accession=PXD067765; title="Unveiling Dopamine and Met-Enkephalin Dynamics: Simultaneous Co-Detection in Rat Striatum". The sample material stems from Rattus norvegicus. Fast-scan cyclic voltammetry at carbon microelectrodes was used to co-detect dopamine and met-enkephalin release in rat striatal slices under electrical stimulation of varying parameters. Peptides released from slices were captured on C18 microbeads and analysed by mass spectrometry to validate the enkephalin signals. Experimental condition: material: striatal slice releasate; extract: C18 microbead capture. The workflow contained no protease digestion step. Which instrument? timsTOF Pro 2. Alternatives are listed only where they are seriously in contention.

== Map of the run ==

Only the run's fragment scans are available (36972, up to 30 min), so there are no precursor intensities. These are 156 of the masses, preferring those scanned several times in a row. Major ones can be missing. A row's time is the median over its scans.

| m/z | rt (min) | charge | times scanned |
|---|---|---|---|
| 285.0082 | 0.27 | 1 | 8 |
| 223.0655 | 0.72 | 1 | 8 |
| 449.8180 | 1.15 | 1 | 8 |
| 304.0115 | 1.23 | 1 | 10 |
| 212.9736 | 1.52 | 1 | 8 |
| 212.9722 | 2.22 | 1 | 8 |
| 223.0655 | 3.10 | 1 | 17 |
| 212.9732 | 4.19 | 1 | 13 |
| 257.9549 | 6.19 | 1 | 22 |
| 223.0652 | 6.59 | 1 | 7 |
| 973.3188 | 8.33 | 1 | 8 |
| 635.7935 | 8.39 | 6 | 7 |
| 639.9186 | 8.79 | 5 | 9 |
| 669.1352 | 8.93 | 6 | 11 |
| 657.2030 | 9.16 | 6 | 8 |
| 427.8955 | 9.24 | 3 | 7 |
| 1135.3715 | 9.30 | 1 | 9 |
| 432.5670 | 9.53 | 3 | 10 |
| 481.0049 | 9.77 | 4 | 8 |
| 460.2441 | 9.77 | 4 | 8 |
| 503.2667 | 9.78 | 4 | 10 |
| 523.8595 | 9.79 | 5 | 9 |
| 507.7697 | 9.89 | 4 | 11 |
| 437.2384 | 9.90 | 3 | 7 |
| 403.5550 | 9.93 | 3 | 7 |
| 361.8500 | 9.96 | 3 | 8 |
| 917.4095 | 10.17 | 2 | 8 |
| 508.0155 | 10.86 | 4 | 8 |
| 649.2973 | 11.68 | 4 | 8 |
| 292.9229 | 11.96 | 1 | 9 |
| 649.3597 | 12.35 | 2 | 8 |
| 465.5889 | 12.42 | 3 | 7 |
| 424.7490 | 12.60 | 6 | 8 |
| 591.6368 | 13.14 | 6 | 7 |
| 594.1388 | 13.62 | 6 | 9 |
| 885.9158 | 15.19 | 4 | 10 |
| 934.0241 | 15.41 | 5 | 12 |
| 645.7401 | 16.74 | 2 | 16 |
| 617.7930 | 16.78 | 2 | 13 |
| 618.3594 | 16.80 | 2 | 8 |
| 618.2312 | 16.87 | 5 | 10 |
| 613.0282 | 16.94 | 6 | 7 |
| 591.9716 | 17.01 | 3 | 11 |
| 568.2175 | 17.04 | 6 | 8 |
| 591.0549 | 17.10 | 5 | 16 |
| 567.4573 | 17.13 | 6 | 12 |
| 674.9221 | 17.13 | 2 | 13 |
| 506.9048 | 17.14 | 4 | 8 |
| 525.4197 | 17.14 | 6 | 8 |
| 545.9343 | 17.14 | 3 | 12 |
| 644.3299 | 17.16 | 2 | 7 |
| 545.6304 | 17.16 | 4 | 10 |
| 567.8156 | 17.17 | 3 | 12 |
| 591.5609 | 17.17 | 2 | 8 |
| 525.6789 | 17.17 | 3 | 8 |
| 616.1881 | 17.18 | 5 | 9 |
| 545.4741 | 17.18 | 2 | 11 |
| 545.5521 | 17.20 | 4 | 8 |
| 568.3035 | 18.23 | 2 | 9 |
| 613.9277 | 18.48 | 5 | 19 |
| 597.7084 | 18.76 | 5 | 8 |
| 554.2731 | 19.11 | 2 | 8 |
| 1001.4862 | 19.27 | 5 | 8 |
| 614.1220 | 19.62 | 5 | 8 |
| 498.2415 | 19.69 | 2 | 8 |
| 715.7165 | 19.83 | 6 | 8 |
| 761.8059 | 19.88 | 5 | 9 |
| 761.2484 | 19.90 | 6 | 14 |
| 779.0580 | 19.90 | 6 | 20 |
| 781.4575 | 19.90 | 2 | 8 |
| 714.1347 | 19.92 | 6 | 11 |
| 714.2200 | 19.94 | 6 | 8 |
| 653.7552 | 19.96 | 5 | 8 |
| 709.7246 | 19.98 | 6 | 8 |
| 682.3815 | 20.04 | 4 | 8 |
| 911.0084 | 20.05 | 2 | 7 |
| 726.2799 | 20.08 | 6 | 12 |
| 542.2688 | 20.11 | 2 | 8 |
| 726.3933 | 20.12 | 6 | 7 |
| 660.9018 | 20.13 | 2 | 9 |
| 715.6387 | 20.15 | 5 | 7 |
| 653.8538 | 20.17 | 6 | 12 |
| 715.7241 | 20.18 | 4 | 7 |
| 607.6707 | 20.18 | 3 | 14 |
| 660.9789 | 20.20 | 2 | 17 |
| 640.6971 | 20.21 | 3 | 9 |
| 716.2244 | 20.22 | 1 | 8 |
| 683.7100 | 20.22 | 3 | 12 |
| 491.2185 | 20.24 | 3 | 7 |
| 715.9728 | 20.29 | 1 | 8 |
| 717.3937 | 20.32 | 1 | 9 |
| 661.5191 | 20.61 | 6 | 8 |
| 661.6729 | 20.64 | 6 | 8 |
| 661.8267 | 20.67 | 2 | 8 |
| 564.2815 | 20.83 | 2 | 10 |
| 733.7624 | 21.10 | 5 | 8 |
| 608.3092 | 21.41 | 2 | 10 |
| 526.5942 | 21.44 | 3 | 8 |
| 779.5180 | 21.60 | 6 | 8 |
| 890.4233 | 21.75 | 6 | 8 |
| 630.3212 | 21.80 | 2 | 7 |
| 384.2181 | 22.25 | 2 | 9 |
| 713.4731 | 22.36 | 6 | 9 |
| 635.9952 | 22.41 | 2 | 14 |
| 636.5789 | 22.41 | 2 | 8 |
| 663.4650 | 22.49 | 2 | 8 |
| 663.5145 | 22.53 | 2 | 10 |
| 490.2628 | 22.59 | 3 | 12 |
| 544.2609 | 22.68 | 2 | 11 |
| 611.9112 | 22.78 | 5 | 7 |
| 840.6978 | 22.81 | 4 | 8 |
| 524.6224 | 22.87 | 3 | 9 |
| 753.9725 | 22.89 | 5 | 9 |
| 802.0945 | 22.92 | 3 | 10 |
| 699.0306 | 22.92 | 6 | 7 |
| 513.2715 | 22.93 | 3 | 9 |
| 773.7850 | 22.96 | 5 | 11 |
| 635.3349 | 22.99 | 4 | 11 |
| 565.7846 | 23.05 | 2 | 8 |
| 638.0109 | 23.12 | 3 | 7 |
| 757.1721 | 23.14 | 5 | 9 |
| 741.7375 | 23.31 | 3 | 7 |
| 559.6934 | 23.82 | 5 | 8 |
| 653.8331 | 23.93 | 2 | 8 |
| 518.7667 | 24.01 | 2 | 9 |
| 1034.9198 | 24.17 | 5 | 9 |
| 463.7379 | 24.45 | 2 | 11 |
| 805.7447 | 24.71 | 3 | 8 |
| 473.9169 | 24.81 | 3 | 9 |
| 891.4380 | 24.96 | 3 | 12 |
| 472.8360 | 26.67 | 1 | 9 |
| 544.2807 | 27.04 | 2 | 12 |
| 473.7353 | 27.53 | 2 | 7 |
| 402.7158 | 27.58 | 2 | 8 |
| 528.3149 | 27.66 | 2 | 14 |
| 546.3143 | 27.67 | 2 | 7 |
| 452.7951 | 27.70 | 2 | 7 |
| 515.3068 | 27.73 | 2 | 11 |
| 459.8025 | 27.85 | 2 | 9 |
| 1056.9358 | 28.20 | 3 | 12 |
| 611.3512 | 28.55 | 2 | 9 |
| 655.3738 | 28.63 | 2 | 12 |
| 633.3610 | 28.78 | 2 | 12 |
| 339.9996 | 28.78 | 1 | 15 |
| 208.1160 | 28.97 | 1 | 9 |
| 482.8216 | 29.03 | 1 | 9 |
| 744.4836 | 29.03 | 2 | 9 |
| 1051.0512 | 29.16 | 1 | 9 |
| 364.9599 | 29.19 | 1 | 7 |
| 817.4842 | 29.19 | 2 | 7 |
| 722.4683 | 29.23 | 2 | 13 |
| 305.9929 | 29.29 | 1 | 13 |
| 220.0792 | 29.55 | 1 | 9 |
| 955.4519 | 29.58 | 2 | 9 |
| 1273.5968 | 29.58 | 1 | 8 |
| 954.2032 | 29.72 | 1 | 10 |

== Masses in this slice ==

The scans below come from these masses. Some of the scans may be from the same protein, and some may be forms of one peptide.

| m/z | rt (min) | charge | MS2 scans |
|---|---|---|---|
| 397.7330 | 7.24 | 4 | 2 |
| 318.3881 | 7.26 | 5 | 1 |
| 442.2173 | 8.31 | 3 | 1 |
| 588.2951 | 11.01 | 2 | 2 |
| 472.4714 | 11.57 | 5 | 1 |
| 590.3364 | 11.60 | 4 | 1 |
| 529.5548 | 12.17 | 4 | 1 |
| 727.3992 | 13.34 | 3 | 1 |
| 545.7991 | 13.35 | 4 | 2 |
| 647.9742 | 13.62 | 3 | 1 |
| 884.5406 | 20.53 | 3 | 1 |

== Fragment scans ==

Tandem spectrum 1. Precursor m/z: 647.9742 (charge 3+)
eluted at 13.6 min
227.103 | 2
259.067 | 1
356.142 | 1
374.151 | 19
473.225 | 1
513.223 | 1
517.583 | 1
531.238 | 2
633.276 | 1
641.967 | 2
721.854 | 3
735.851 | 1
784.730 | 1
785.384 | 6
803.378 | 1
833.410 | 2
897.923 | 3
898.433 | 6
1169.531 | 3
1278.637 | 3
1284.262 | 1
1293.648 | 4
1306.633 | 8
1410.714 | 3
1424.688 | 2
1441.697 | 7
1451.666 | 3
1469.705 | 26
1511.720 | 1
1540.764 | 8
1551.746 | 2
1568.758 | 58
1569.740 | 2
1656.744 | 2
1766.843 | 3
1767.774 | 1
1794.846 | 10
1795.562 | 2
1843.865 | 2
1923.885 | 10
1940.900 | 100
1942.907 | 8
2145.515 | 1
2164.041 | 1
Proposed sequence: GTKDEGPKEVQHYVPEE
Estimated confidence: highly likely, 90%
Not ruled out: none close
Protein: G-protein coupled receptor 37-like 1 (Gpr37l1, Q9QYC5)
Ion assignments:
| m/z | ion |
|---|---|
| 374.15 | y3 +PEE |
| 473.23 | y4 +V |
| 1540.76 | y13 |
| 531.24 | b5 |
| 1169.53 | b11 |
| 1306.63 | b12 +H |
| 1469.71 | b13 +Y |
| 1568.76 | b14 +V |
| 833.41 | b15^2+ +P |
| 1794.85 | b16 +E |
| 897.92 | b16^2+ |
| 356.14 | y3-H2O |
| 1766.84 | y15-NH3 |
| 513.22 | b5-H2O |
| 1451.67 | b13-H2O |
| 1551.75 | b14-NH3 |
| 1278.64 | a12 |
| 1441.70 | a13 |
| 641.97 | p-H2O^3+ |
| 227.10 | internal PE |
| 898.43 | b16^2+ M+1 |
| 1569.74 | b14 M+1 |

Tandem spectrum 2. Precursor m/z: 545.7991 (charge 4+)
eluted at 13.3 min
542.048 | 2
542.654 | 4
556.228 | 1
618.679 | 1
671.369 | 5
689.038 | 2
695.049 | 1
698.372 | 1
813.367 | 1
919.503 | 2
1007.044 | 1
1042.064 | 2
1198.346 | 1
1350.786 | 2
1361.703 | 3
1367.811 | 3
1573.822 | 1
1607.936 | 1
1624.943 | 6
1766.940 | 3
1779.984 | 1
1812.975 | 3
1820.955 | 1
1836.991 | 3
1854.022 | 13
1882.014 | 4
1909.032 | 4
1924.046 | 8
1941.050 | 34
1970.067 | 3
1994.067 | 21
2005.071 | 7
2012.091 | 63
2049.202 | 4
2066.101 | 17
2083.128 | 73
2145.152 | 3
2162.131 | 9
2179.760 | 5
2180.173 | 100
Proposed sequence: PAASGGDKEAVARRLLRQER
Estimated confidence: highly likely, 90%
Not ruled out: none close
Protein: Neurabin-2 (Ppp1r9b, O35274)
Ion assignments:
| m/z | ion |
|---|---|
| 1367.81 | y11 |
| 1624.94 | y13 +KE |
| 1854.02 | y16 +GGD |
| 618.68 | y16^3+ |
| 1941.05 | y17 +S |
| 2012.09 | y18 +A |
| 671.37 | y18^3+ |
| 2083.13 | y19 +A |
| 1042.06 | y19^2+ |
| 695.05 | y19^3+ |
| 556.23 | b7 |
| 813.37 | b9 +KE |
| 1350.79 | y11-NH3 |
| 1607.94 | y13-NH3 |
| 1779.98 | y15-NH3 |
| 1836.99 | y16-NH3 |
| 1924.05 | y17-NH3 |
| 1994.07 | y18-H2O |
| 2066.10 | y19-NH3 |
| 2180.17 | p |

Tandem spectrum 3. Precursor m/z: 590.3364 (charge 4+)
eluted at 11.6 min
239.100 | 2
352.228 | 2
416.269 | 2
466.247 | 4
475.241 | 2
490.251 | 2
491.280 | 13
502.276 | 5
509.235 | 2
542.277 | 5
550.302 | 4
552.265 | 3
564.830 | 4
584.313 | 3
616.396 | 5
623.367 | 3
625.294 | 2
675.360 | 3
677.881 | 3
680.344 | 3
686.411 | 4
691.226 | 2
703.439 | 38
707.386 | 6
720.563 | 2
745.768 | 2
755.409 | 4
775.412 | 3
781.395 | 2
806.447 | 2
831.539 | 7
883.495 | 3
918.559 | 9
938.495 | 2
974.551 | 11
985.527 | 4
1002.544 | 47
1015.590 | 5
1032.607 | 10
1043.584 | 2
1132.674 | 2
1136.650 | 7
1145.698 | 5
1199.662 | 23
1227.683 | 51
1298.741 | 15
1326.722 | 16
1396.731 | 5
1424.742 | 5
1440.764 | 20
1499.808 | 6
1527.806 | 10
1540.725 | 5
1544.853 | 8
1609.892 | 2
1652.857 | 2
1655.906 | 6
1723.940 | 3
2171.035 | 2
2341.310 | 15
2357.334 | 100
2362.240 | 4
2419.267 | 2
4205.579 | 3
Proposed sequence: RAPGPPRAAGAPQVNSKLVTKRS
Estimated confidence: highly likely, 90%
Not ruled out: none close
Protein: Neurabin-2 (Ppp1r9b, O35274)
Ion assignments:
| m/z | ion |
|---|---|
| 491.28 | y4 |
| 703.44 | y6 +LV |
| 352.23 | y6^2+ |
| 831.54 | y7 +K |
| 416.27 | y7^2+ |
| 918.56 | y8 +S |
| 1032.61 | y9 +N |
| 466.25 | b10^2+ |
| 1002.54 | b11 +A |
| 550.30 | b12^2+ +P |
| 1227.68 | b13 +Q |
| 1326.72 | b14 +V |
| 1440.76 | b15 +N |
| 1527.81 | b16 +S |
| 1655.91 | b17 +K |
| 623.37 | b19^3+ +LV |
| 686.41 | y6-NH3 |
| 1015.59 | y9-NH3 |
| 1609.89 | y16-NH3 |
| 883.50 | y17-NH3^2+ |
| 985.53 | b11-NH3 |
| 755.41 | b16-H2O^2+ |
| 974.55 | a11 |
| 1199.66 | a13 |
| 1298.74 | a14 |
| 1499.81 | a16 |

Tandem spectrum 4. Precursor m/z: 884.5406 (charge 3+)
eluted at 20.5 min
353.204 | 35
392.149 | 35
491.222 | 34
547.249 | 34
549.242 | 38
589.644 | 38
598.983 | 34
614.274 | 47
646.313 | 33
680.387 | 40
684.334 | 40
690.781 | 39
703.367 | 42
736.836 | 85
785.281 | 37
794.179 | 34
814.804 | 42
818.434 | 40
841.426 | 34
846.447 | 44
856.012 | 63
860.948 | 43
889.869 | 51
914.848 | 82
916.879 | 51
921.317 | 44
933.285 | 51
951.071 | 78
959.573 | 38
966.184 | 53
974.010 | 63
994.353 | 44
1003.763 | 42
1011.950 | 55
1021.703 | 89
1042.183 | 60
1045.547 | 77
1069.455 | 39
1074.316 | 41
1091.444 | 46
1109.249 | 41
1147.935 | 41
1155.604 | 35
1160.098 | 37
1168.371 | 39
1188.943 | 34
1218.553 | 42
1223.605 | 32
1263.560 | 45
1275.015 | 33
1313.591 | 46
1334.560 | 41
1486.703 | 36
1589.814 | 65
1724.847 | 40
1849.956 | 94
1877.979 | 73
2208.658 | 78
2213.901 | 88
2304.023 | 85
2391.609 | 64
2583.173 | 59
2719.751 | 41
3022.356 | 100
Proposed sequence: unassigned

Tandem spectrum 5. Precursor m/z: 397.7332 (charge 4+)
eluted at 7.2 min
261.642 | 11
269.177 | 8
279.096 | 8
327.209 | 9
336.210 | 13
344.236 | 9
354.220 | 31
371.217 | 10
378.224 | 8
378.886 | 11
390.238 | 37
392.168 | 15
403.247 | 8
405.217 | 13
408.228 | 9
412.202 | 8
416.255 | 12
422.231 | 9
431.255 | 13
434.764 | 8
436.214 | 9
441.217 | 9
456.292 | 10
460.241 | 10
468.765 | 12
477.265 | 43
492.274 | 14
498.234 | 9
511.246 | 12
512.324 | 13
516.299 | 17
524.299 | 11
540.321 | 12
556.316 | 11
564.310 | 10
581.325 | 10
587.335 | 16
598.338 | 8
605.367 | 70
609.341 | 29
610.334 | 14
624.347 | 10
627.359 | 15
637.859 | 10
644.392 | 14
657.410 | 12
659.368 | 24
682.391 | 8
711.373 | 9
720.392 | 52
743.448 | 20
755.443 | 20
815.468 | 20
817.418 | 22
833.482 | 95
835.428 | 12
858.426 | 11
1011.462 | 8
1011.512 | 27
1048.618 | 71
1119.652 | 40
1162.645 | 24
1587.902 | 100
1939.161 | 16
Proposed sequence: RKSPASKLDKSSKR
Estimated confidence: almost certain, 99%
Not ruled out: none close
Protein: Dystonin (Dst, A0A8I5ZQD4)
Ion assignments:
| m/z | ion |
|---|---|
| 390.24 | y3 +SKR |
| 477.27 | y4 +S |
| 605.37 | y5 +K |
| 720.39 | y6 +D |
| 833.48 | y7 +L |
| 1048.62 | y9 +SK |
| 1119.65 | y10 +A |
| 540.32 | b5 |
| 627.36 | b6 +S |
| 755.44 | b7 +K |
| 378.22 | b7^2+ |
| 434.76 | b8^2+ +L |
| 492.27 | b9^2+ +D |
| 556.32 | b10^2+ +K |
| 371.22 | b10^3+ |
| 460.24 | y4-NH3 |
| 587.34 | y5-H2O |
| 815.47 | y7-H2O |
| 408.23 | y7-H2O^2+ |
| 516.30 | y9-NH3^2+ |
| 354.22 | b3-H2O |
| 609.34 | b6-H2O |
| 610.33 | b6-NH3 |
| 344.24 | a3 |
| 512.32 | a5 |
| 1587.90 | p |
| 431.26 | internal KSSK |

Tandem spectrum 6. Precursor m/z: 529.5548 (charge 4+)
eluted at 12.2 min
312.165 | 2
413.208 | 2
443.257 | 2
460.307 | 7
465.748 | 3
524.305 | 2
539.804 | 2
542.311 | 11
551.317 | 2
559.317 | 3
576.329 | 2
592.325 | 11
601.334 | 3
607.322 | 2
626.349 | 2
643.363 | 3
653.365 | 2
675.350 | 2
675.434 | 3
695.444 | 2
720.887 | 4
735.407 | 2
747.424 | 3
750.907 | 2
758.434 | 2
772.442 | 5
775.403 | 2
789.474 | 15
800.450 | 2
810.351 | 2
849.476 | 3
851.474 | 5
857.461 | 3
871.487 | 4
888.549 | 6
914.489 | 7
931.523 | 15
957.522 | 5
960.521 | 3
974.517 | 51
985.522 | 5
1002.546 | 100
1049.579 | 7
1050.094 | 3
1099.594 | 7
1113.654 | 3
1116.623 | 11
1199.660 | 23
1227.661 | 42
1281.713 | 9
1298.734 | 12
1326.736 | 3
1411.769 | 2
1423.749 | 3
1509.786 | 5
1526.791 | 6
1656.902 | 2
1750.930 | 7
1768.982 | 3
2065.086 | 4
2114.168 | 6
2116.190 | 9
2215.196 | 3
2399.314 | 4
Against scan 3, this peptide measures about 243.13 Da lighter. Recurring here: that scan's b11, b13 and b14. Shifted by that mass: scan 3's y6 to 460.31 (y4 here), y8 to 675.43 (y6 here), y9 to 789.47 (y7 here).
Proposed sequence: RAPGPPRAAGAPQVNSKLVTK
Estimated confidence: highly likely, 90%
Not ruled out: none close
Protein: Neurabin-2 (Ppp1r9b, O35274)
Ion assignments:
| m/z | ion |
|---|---|
| 460.31 | y4 |
| 675.43 | y6 +SK |
| 789.47 | y7 +N |
| 888.55 | y8 +V |
| 1113.65 | y10 +PQ |
| 576.33 | b6 |
| 931.52 | b10 |
| 1002.55 | b11 +A |
| 1099.59 | b12 +P |
| 1227.66 | b13 +Q |
| 1326.74 | b14 +V |
| 720.89 | b15^2+ +N |
| 1768.98 | b18 +SKL |
| 772.44 | y7-NH3 |
| 857.46 | b9-NH3 |
| 914.49 | b10-NH3 |
| 985.52 | b11-NH3 |
| 1423.75 | b15-NH3 |
| 1509.79 | b16-H2O |
| 1750.93 | b18-H2O |
| 1199.66 | a13 |
| 1298.73 | a14 |
| 443.26 | internal NSKL |

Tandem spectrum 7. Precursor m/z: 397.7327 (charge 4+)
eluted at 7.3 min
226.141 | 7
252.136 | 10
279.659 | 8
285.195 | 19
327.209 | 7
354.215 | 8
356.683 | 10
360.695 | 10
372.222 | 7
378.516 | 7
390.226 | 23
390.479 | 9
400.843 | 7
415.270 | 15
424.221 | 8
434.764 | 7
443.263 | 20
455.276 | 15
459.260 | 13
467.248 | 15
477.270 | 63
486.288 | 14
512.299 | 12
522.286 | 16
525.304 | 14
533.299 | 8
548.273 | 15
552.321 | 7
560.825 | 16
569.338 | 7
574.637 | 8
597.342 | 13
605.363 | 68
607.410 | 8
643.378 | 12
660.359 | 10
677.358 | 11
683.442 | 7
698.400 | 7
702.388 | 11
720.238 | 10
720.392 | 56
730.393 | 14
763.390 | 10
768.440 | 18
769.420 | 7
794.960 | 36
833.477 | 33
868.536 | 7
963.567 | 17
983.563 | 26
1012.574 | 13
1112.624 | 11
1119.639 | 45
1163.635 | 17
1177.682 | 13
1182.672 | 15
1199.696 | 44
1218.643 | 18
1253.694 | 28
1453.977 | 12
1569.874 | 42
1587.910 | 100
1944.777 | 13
The same precursor as scan 5 and at about the same time. Shared peaks include scan 5's b8^2+, y4, y5, y6, y7 and y10.
Proposed sequence: RKSPASKLDKSSKR
Estimated confidence: almost certain, 99%
Not ruled out: none close
Protein: Dystonin (Dst, A0A8I5ZQD4)
Ion assignments:
| m/z | ion |
|---|---|
| 390.23 | y3 +SKR |
| 477.27 | y4 +S |
| 605.36 | y5 +K |
| 720.39 | y6 +D |
| 360.70 | y6^2+ |
| 833.48 | y7 +L |
| 1119.64 | y10 +ASK |
| 285.20 | b2 +RK |
| 372.22 | b3 +S |
| 868.54 | b8 |
| 434.76 | b8^2+ |
| 983.56 | b9 +D |
| 643.38 | b12^2+ +KSS |
| 459.26 | y4-H2O |
| 702.39 | y6-H2O |
| 1199.70 | y11-NH3 |
| 354.22 | b3-H2O |
| 226.14 | b4-H2O^2+ |
| 698.40 | b13-H2O^2+ |
| 1587.91 | p |

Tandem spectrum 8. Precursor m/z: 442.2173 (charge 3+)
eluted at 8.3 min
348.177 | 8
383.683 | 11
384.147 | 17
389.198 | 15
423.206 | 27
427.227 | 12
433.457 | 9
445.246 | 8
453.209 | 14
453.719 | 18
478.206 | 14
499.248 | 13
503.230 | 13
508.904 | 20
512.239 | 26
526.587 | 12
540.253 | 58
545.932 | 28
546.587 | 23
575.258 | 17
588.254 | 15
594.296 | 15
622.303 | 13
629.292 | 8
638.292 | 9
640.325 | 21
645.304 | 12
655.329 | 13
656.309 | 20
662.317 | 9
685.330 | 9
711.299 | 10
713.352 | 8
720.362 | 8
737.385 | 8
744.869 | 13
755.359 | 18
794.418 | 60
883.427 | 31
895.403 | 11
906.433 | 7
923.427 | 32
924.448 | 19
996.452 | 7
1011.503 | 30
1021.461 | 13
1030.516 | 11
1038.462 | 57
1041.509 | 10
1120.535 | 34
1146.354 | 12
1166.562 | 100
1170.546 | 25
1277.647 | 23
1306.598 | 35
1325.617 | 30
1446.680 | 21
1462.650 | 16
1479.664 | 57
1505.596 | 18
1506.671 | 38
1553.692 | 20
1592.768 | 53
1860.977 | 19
Proposed sequence: GTKDEGPKEVQH
Estimated confidence: almost certain, 99%
Not ruled out: none close
Protein: G-protein coupled receptor 37-like 1 (Gpr37l1, Q9QYC5)
Ion assignments:
| m/z | ion |
|---|---|
| 512.24 | y4 |
| 640.33 | y5 +K |
| 737.39 | y6 +P |
| 794.42 | y7 +G |
| 923.43 | y8 +E |
| 1038.46 | y9 +D |
| 1166.56 | y10 +K |
| 423.21 | y11^3+ +T |
| 588.25 | b6 |
| 1041.51 | b10 |
| 622.30 | y5-H2O |
| 720.36 | y6-NH3 |
| 389.20 | y7-NH3^2+ |
| 906.43 | y8-NH3 |
| 453.21 | y8-H2O^2+ |
| 453.72 | y8-NH3^2+ |
| 1021.46 | y9-NH3 |
| 575.26 | y10-NH3^2+ |
| 924.45 | b9-H2O |

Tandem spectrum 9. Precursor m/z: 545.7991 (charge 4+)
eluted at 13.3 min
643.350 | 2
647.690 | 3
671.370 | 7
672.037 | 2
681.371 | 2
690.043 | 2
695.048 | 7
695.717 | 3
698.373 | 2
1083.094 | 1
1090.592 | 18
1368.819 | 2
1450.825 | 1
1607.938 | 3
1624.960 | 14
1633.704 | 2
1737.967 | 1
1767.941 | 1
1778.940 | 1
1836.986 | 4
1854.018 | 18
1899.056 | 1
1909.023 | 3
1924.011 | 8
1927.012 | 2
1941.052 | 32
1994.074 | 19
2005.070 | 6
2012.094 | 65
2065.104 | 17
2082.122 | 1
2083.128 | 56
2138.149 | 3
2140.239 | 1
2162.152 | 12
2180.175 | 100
The same precursor as scan 2 and at about the same time. Shared peaks include scan 2's y13, y16, y17, y18, y18^3+, y19 and y19^3+.
Proposed sequence: PAASGGDKEAVARRLLRQER
Estimated confidence: highly likely, 90%
Not ruled out: none close
Protein: Neurabin-2 (Ppp1r9b, O35274)
Ion assignments:
| m/z | ion |
|---|---|
| 1624.96 | y13 |
| 1854.02 | y16 +GGD |
| 1941.05 | y17 +S |
| 647.69 | y17^3+ |
| 2012.09 | y18 +A |
| 671.37 | y18^3+ |
| 2083.13 | y19 +A |
| 695.05 | y19^3+ |
| 1607.94 | y13-NH3 |
| 1836.99 | y16-NH3 |
| 1994.07 | y18-H2O |
| 2065.10 | y19-H2O |
| 1090.59 | p^2+ |
| 2180.18 | p |

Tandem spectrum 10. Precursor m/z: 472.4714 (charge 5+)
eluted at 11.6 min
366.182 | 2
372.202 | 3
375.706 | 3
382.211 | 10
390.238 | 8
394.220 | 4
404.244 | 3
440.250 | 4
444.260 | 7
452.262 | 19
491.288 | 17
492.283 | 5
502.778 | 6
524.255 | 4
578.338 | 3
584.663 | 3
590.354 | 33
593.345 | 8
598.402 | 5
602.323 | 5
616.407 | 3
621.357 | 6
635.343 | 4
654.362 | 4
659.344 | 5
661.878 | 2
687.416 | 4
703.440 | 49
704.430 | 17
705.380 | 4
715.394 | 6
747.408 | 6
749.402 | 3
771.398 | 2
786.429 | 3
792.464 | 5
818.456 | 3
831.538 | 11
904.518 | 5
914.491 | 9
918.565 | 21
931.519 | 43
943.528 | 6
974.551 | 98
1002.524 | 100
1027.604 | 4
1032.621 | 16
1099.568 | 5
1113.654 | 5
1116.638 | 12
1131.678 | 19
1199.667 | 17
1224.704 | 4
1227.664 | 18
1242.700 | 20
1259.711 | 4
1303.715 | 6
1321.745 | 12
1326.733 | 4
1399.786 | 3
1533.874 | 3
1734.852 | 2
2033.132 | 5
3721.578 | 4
The same neutral mass as scan 3, in a different charge state and at about the same time. Recurring here: that scan's b11, b13, b14, y4, y6, y7, y8 and y9.
Proposed sequence: RAPGPPRAAGAPQVNSKLVTKRS
Estimated confidence: almost certain, 99%
Not ruled out: none close
Protein: Neurabin-2 (Ppp1r9b, O35274)
Ion assignments:
| m/z | ion |
|---|---|
| 390.24 | y3 +KRS |
| 491.29 | y4 +T |
| 590.35 | y5 +V |
| 703.44 | y6 +L |
| 831.54 | y7 +K |
| 918.57 | y8 +S |
| 1032.62 | y9 +N |
| 1131.68 | y10 +V |
| 1259.71 | y11 +Q |
| 382.21 | b4 |
| 931.52 | b10 |
| 1002.52 | b11 +A |
| 1099.57 | b12 +P |
| 1227.66 | b13 +Q |
| 1326.73 | b14 +V |
| 1113.65 | y10-H2O |
| 1242.70 | y11-NH3 |
| 621.36 | y11-H2O^2+ |
| 715.39 | b7-NH3 |
| 786.43 | b8-NH3 |
| 914.49 | b10-NH3 |
| 974.55 | a11 |
| 1199.67 | a13 |
| 492.28 | y4 M+1 |

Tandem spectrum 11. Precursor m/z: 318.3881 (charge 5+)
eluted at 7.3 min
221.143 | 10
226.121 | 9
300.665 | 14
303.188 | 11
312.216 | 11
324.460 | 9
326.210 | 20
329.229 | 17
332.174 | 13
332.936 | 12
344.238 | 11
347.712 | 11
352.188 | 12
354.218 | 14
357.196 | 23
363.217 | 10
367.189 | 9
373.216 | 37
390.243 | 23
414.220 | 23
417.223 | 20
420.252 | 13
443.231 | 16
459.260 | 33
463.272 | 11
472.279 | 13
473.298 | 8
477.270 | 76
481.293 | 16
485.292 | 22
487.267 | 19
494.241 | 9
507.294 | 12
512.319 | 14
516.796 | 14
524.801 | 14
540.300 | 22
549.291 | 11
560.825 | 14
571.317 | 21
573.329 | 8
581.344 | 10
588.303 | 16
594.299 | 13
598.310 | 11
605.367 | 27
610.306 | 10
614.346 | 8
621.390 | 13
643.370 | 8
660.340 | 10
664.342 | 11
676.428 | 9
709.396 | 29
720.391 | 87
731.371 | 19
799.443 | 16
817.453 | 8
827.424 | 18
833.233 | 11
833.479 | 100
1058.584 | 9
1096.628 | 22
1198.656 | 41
The same neutral mass as scan 5, at another charge and at about the same time. Shared peaks include scan 5's y3, y4, y5, y6 and y7.
Proposed sequence: RKSPASKLDKSSKR
Estimated confidence: almost certain, 99%
Not ruled out: none close
Protein: Dystonin (Dst, A0A8I5ZQD4)
Ion assignments:
| m/z | ion |
|---|---|
| 390.24 | y3 +SKR |
| 477.27 | y4 +S |
| 605.37 | y5 +K |
| 303.19 | y5^2+ |
| 720.39 | y6 +D |
| 833.48 | y7 +L |
| 481.29 | y8^2+ +K |
| 524.80 | y9^2+ +S |
| 1198.66 | b11 |
| 643.37 | b12^2+ +S |
| 373.22 | y3-NH3 |
| 459.26 | y4-H2O |
| 352.19 | y6-NH3^2+ |
| 472.28 | y8-H2O^2+ |
| 354.22 | b3-H2O |
| 610.31 | b6-NH3 |
| 344.24 | a3 |

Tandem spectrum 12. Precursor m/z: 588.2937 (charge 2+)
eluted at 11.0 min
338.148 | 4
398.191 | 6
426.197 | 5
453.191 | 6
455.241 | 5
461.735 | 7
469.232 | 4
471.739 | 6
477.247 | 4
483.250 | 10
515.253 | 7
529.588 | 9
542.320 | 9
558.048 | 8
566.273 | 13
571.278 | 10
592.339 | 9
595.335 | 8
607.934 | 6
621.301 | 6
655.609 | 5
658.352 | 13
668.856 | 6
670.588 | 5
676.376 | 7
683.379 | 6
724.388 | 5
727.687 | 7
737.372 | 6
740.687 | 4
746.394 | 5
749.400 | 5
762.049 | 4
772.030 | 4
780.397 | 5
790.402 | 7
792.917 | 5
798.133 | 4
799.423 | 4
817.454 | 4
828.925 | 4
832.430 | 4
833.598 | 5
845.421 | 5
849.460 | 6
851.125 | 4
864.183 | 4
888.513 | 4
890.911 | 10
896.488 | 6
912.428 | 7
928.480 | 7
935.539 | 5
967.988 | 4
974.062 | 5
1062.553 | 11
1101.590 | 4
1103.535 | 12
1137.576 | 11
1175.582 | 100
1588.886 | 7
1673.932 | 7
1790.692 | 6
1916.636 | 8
Proposed sequence: none found

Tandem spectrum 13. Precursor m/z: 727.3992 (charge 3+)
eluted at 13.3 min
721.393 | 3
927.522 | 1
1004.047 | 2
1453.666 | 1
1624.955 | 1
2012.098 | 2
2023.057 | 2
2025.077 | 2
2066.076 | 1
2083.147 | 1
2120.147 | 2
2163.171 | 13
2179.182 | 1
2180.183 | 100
Same neutral mass as scan 2, at another charge and at about the same time. Shared peaks include that scan's y13, y18 and y19.
Proposed sequence: PAASGGDKEAVARRLLRQER
Estimated confidence: about even, 60%
Not ruled out: none close
Protein: Neurabin-2 (Ppp1r9b, O35274), if the peptide is right
Ion assignments:
| m/z | ion |
|---|---|
| 1624.96 | y13 |
| 927.52 | y16^2+ +GGD |
| 2012.10 | y18 +AS |
| 2083.15 | y19 +A |
| 2066.08 | y19-NH3 |
| 721.39 | p-H2O^3+ |
| 2180.18 | p |

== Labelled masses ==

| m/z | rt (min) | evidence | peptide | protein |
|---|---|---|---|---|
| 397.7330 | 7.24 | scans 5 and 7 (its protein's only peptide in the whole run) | RKSPASKLDKSSKR | Dst (rests on one peptide) |
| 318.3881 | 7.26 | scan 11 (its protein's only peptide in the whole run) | RKSPASKLDKSSKR | Dst (rests on one peptide) |
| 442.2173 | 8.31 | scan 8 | GTKDEGPKEVQH | Gpr37l1 |
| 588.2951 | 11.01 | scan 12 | unlabelled | - |
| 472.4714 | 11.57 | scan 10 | RAPGPPRAAGAPQVNSKLVTKRS | Ppp1r9b |
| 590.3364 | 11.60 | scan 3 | RAPGPPRAAGAPQVNSKLVTKRS | Ppp1r9b |
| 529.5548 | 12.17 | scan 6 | RAPGPPRAAGAPQVNSKLVTK | Ppp1r9b |
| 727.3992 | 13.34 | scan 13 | PAASGGDKEAVARRLLRQER (uncertain) | Ppp1r9b, if the peptide is right |
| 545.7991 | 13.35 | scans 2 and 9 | PAASGGDKEAVARRLLRQER | Ppp1r9b |
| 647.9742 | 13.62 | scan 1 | GTKDEGPKEVQHYVPEE | Gpr37l1 |
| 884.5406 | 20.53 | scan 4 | unlabelled | - |

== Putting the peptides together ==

- Scans 1 and 8: 2 peptides of G-protein coupled receptor 37-like 1 (Gpr37l1, Q9QYC5). These scans cover residues 47-63 of its 481 residues.
- Scans 2, 3, 6, 9 and 10: 3 peptides of Neurabin-2 (Ppp1r9b, O35274). These scans cover residues 156-175 and 226-248 of its 817 residues. Scan 13 may belong here too.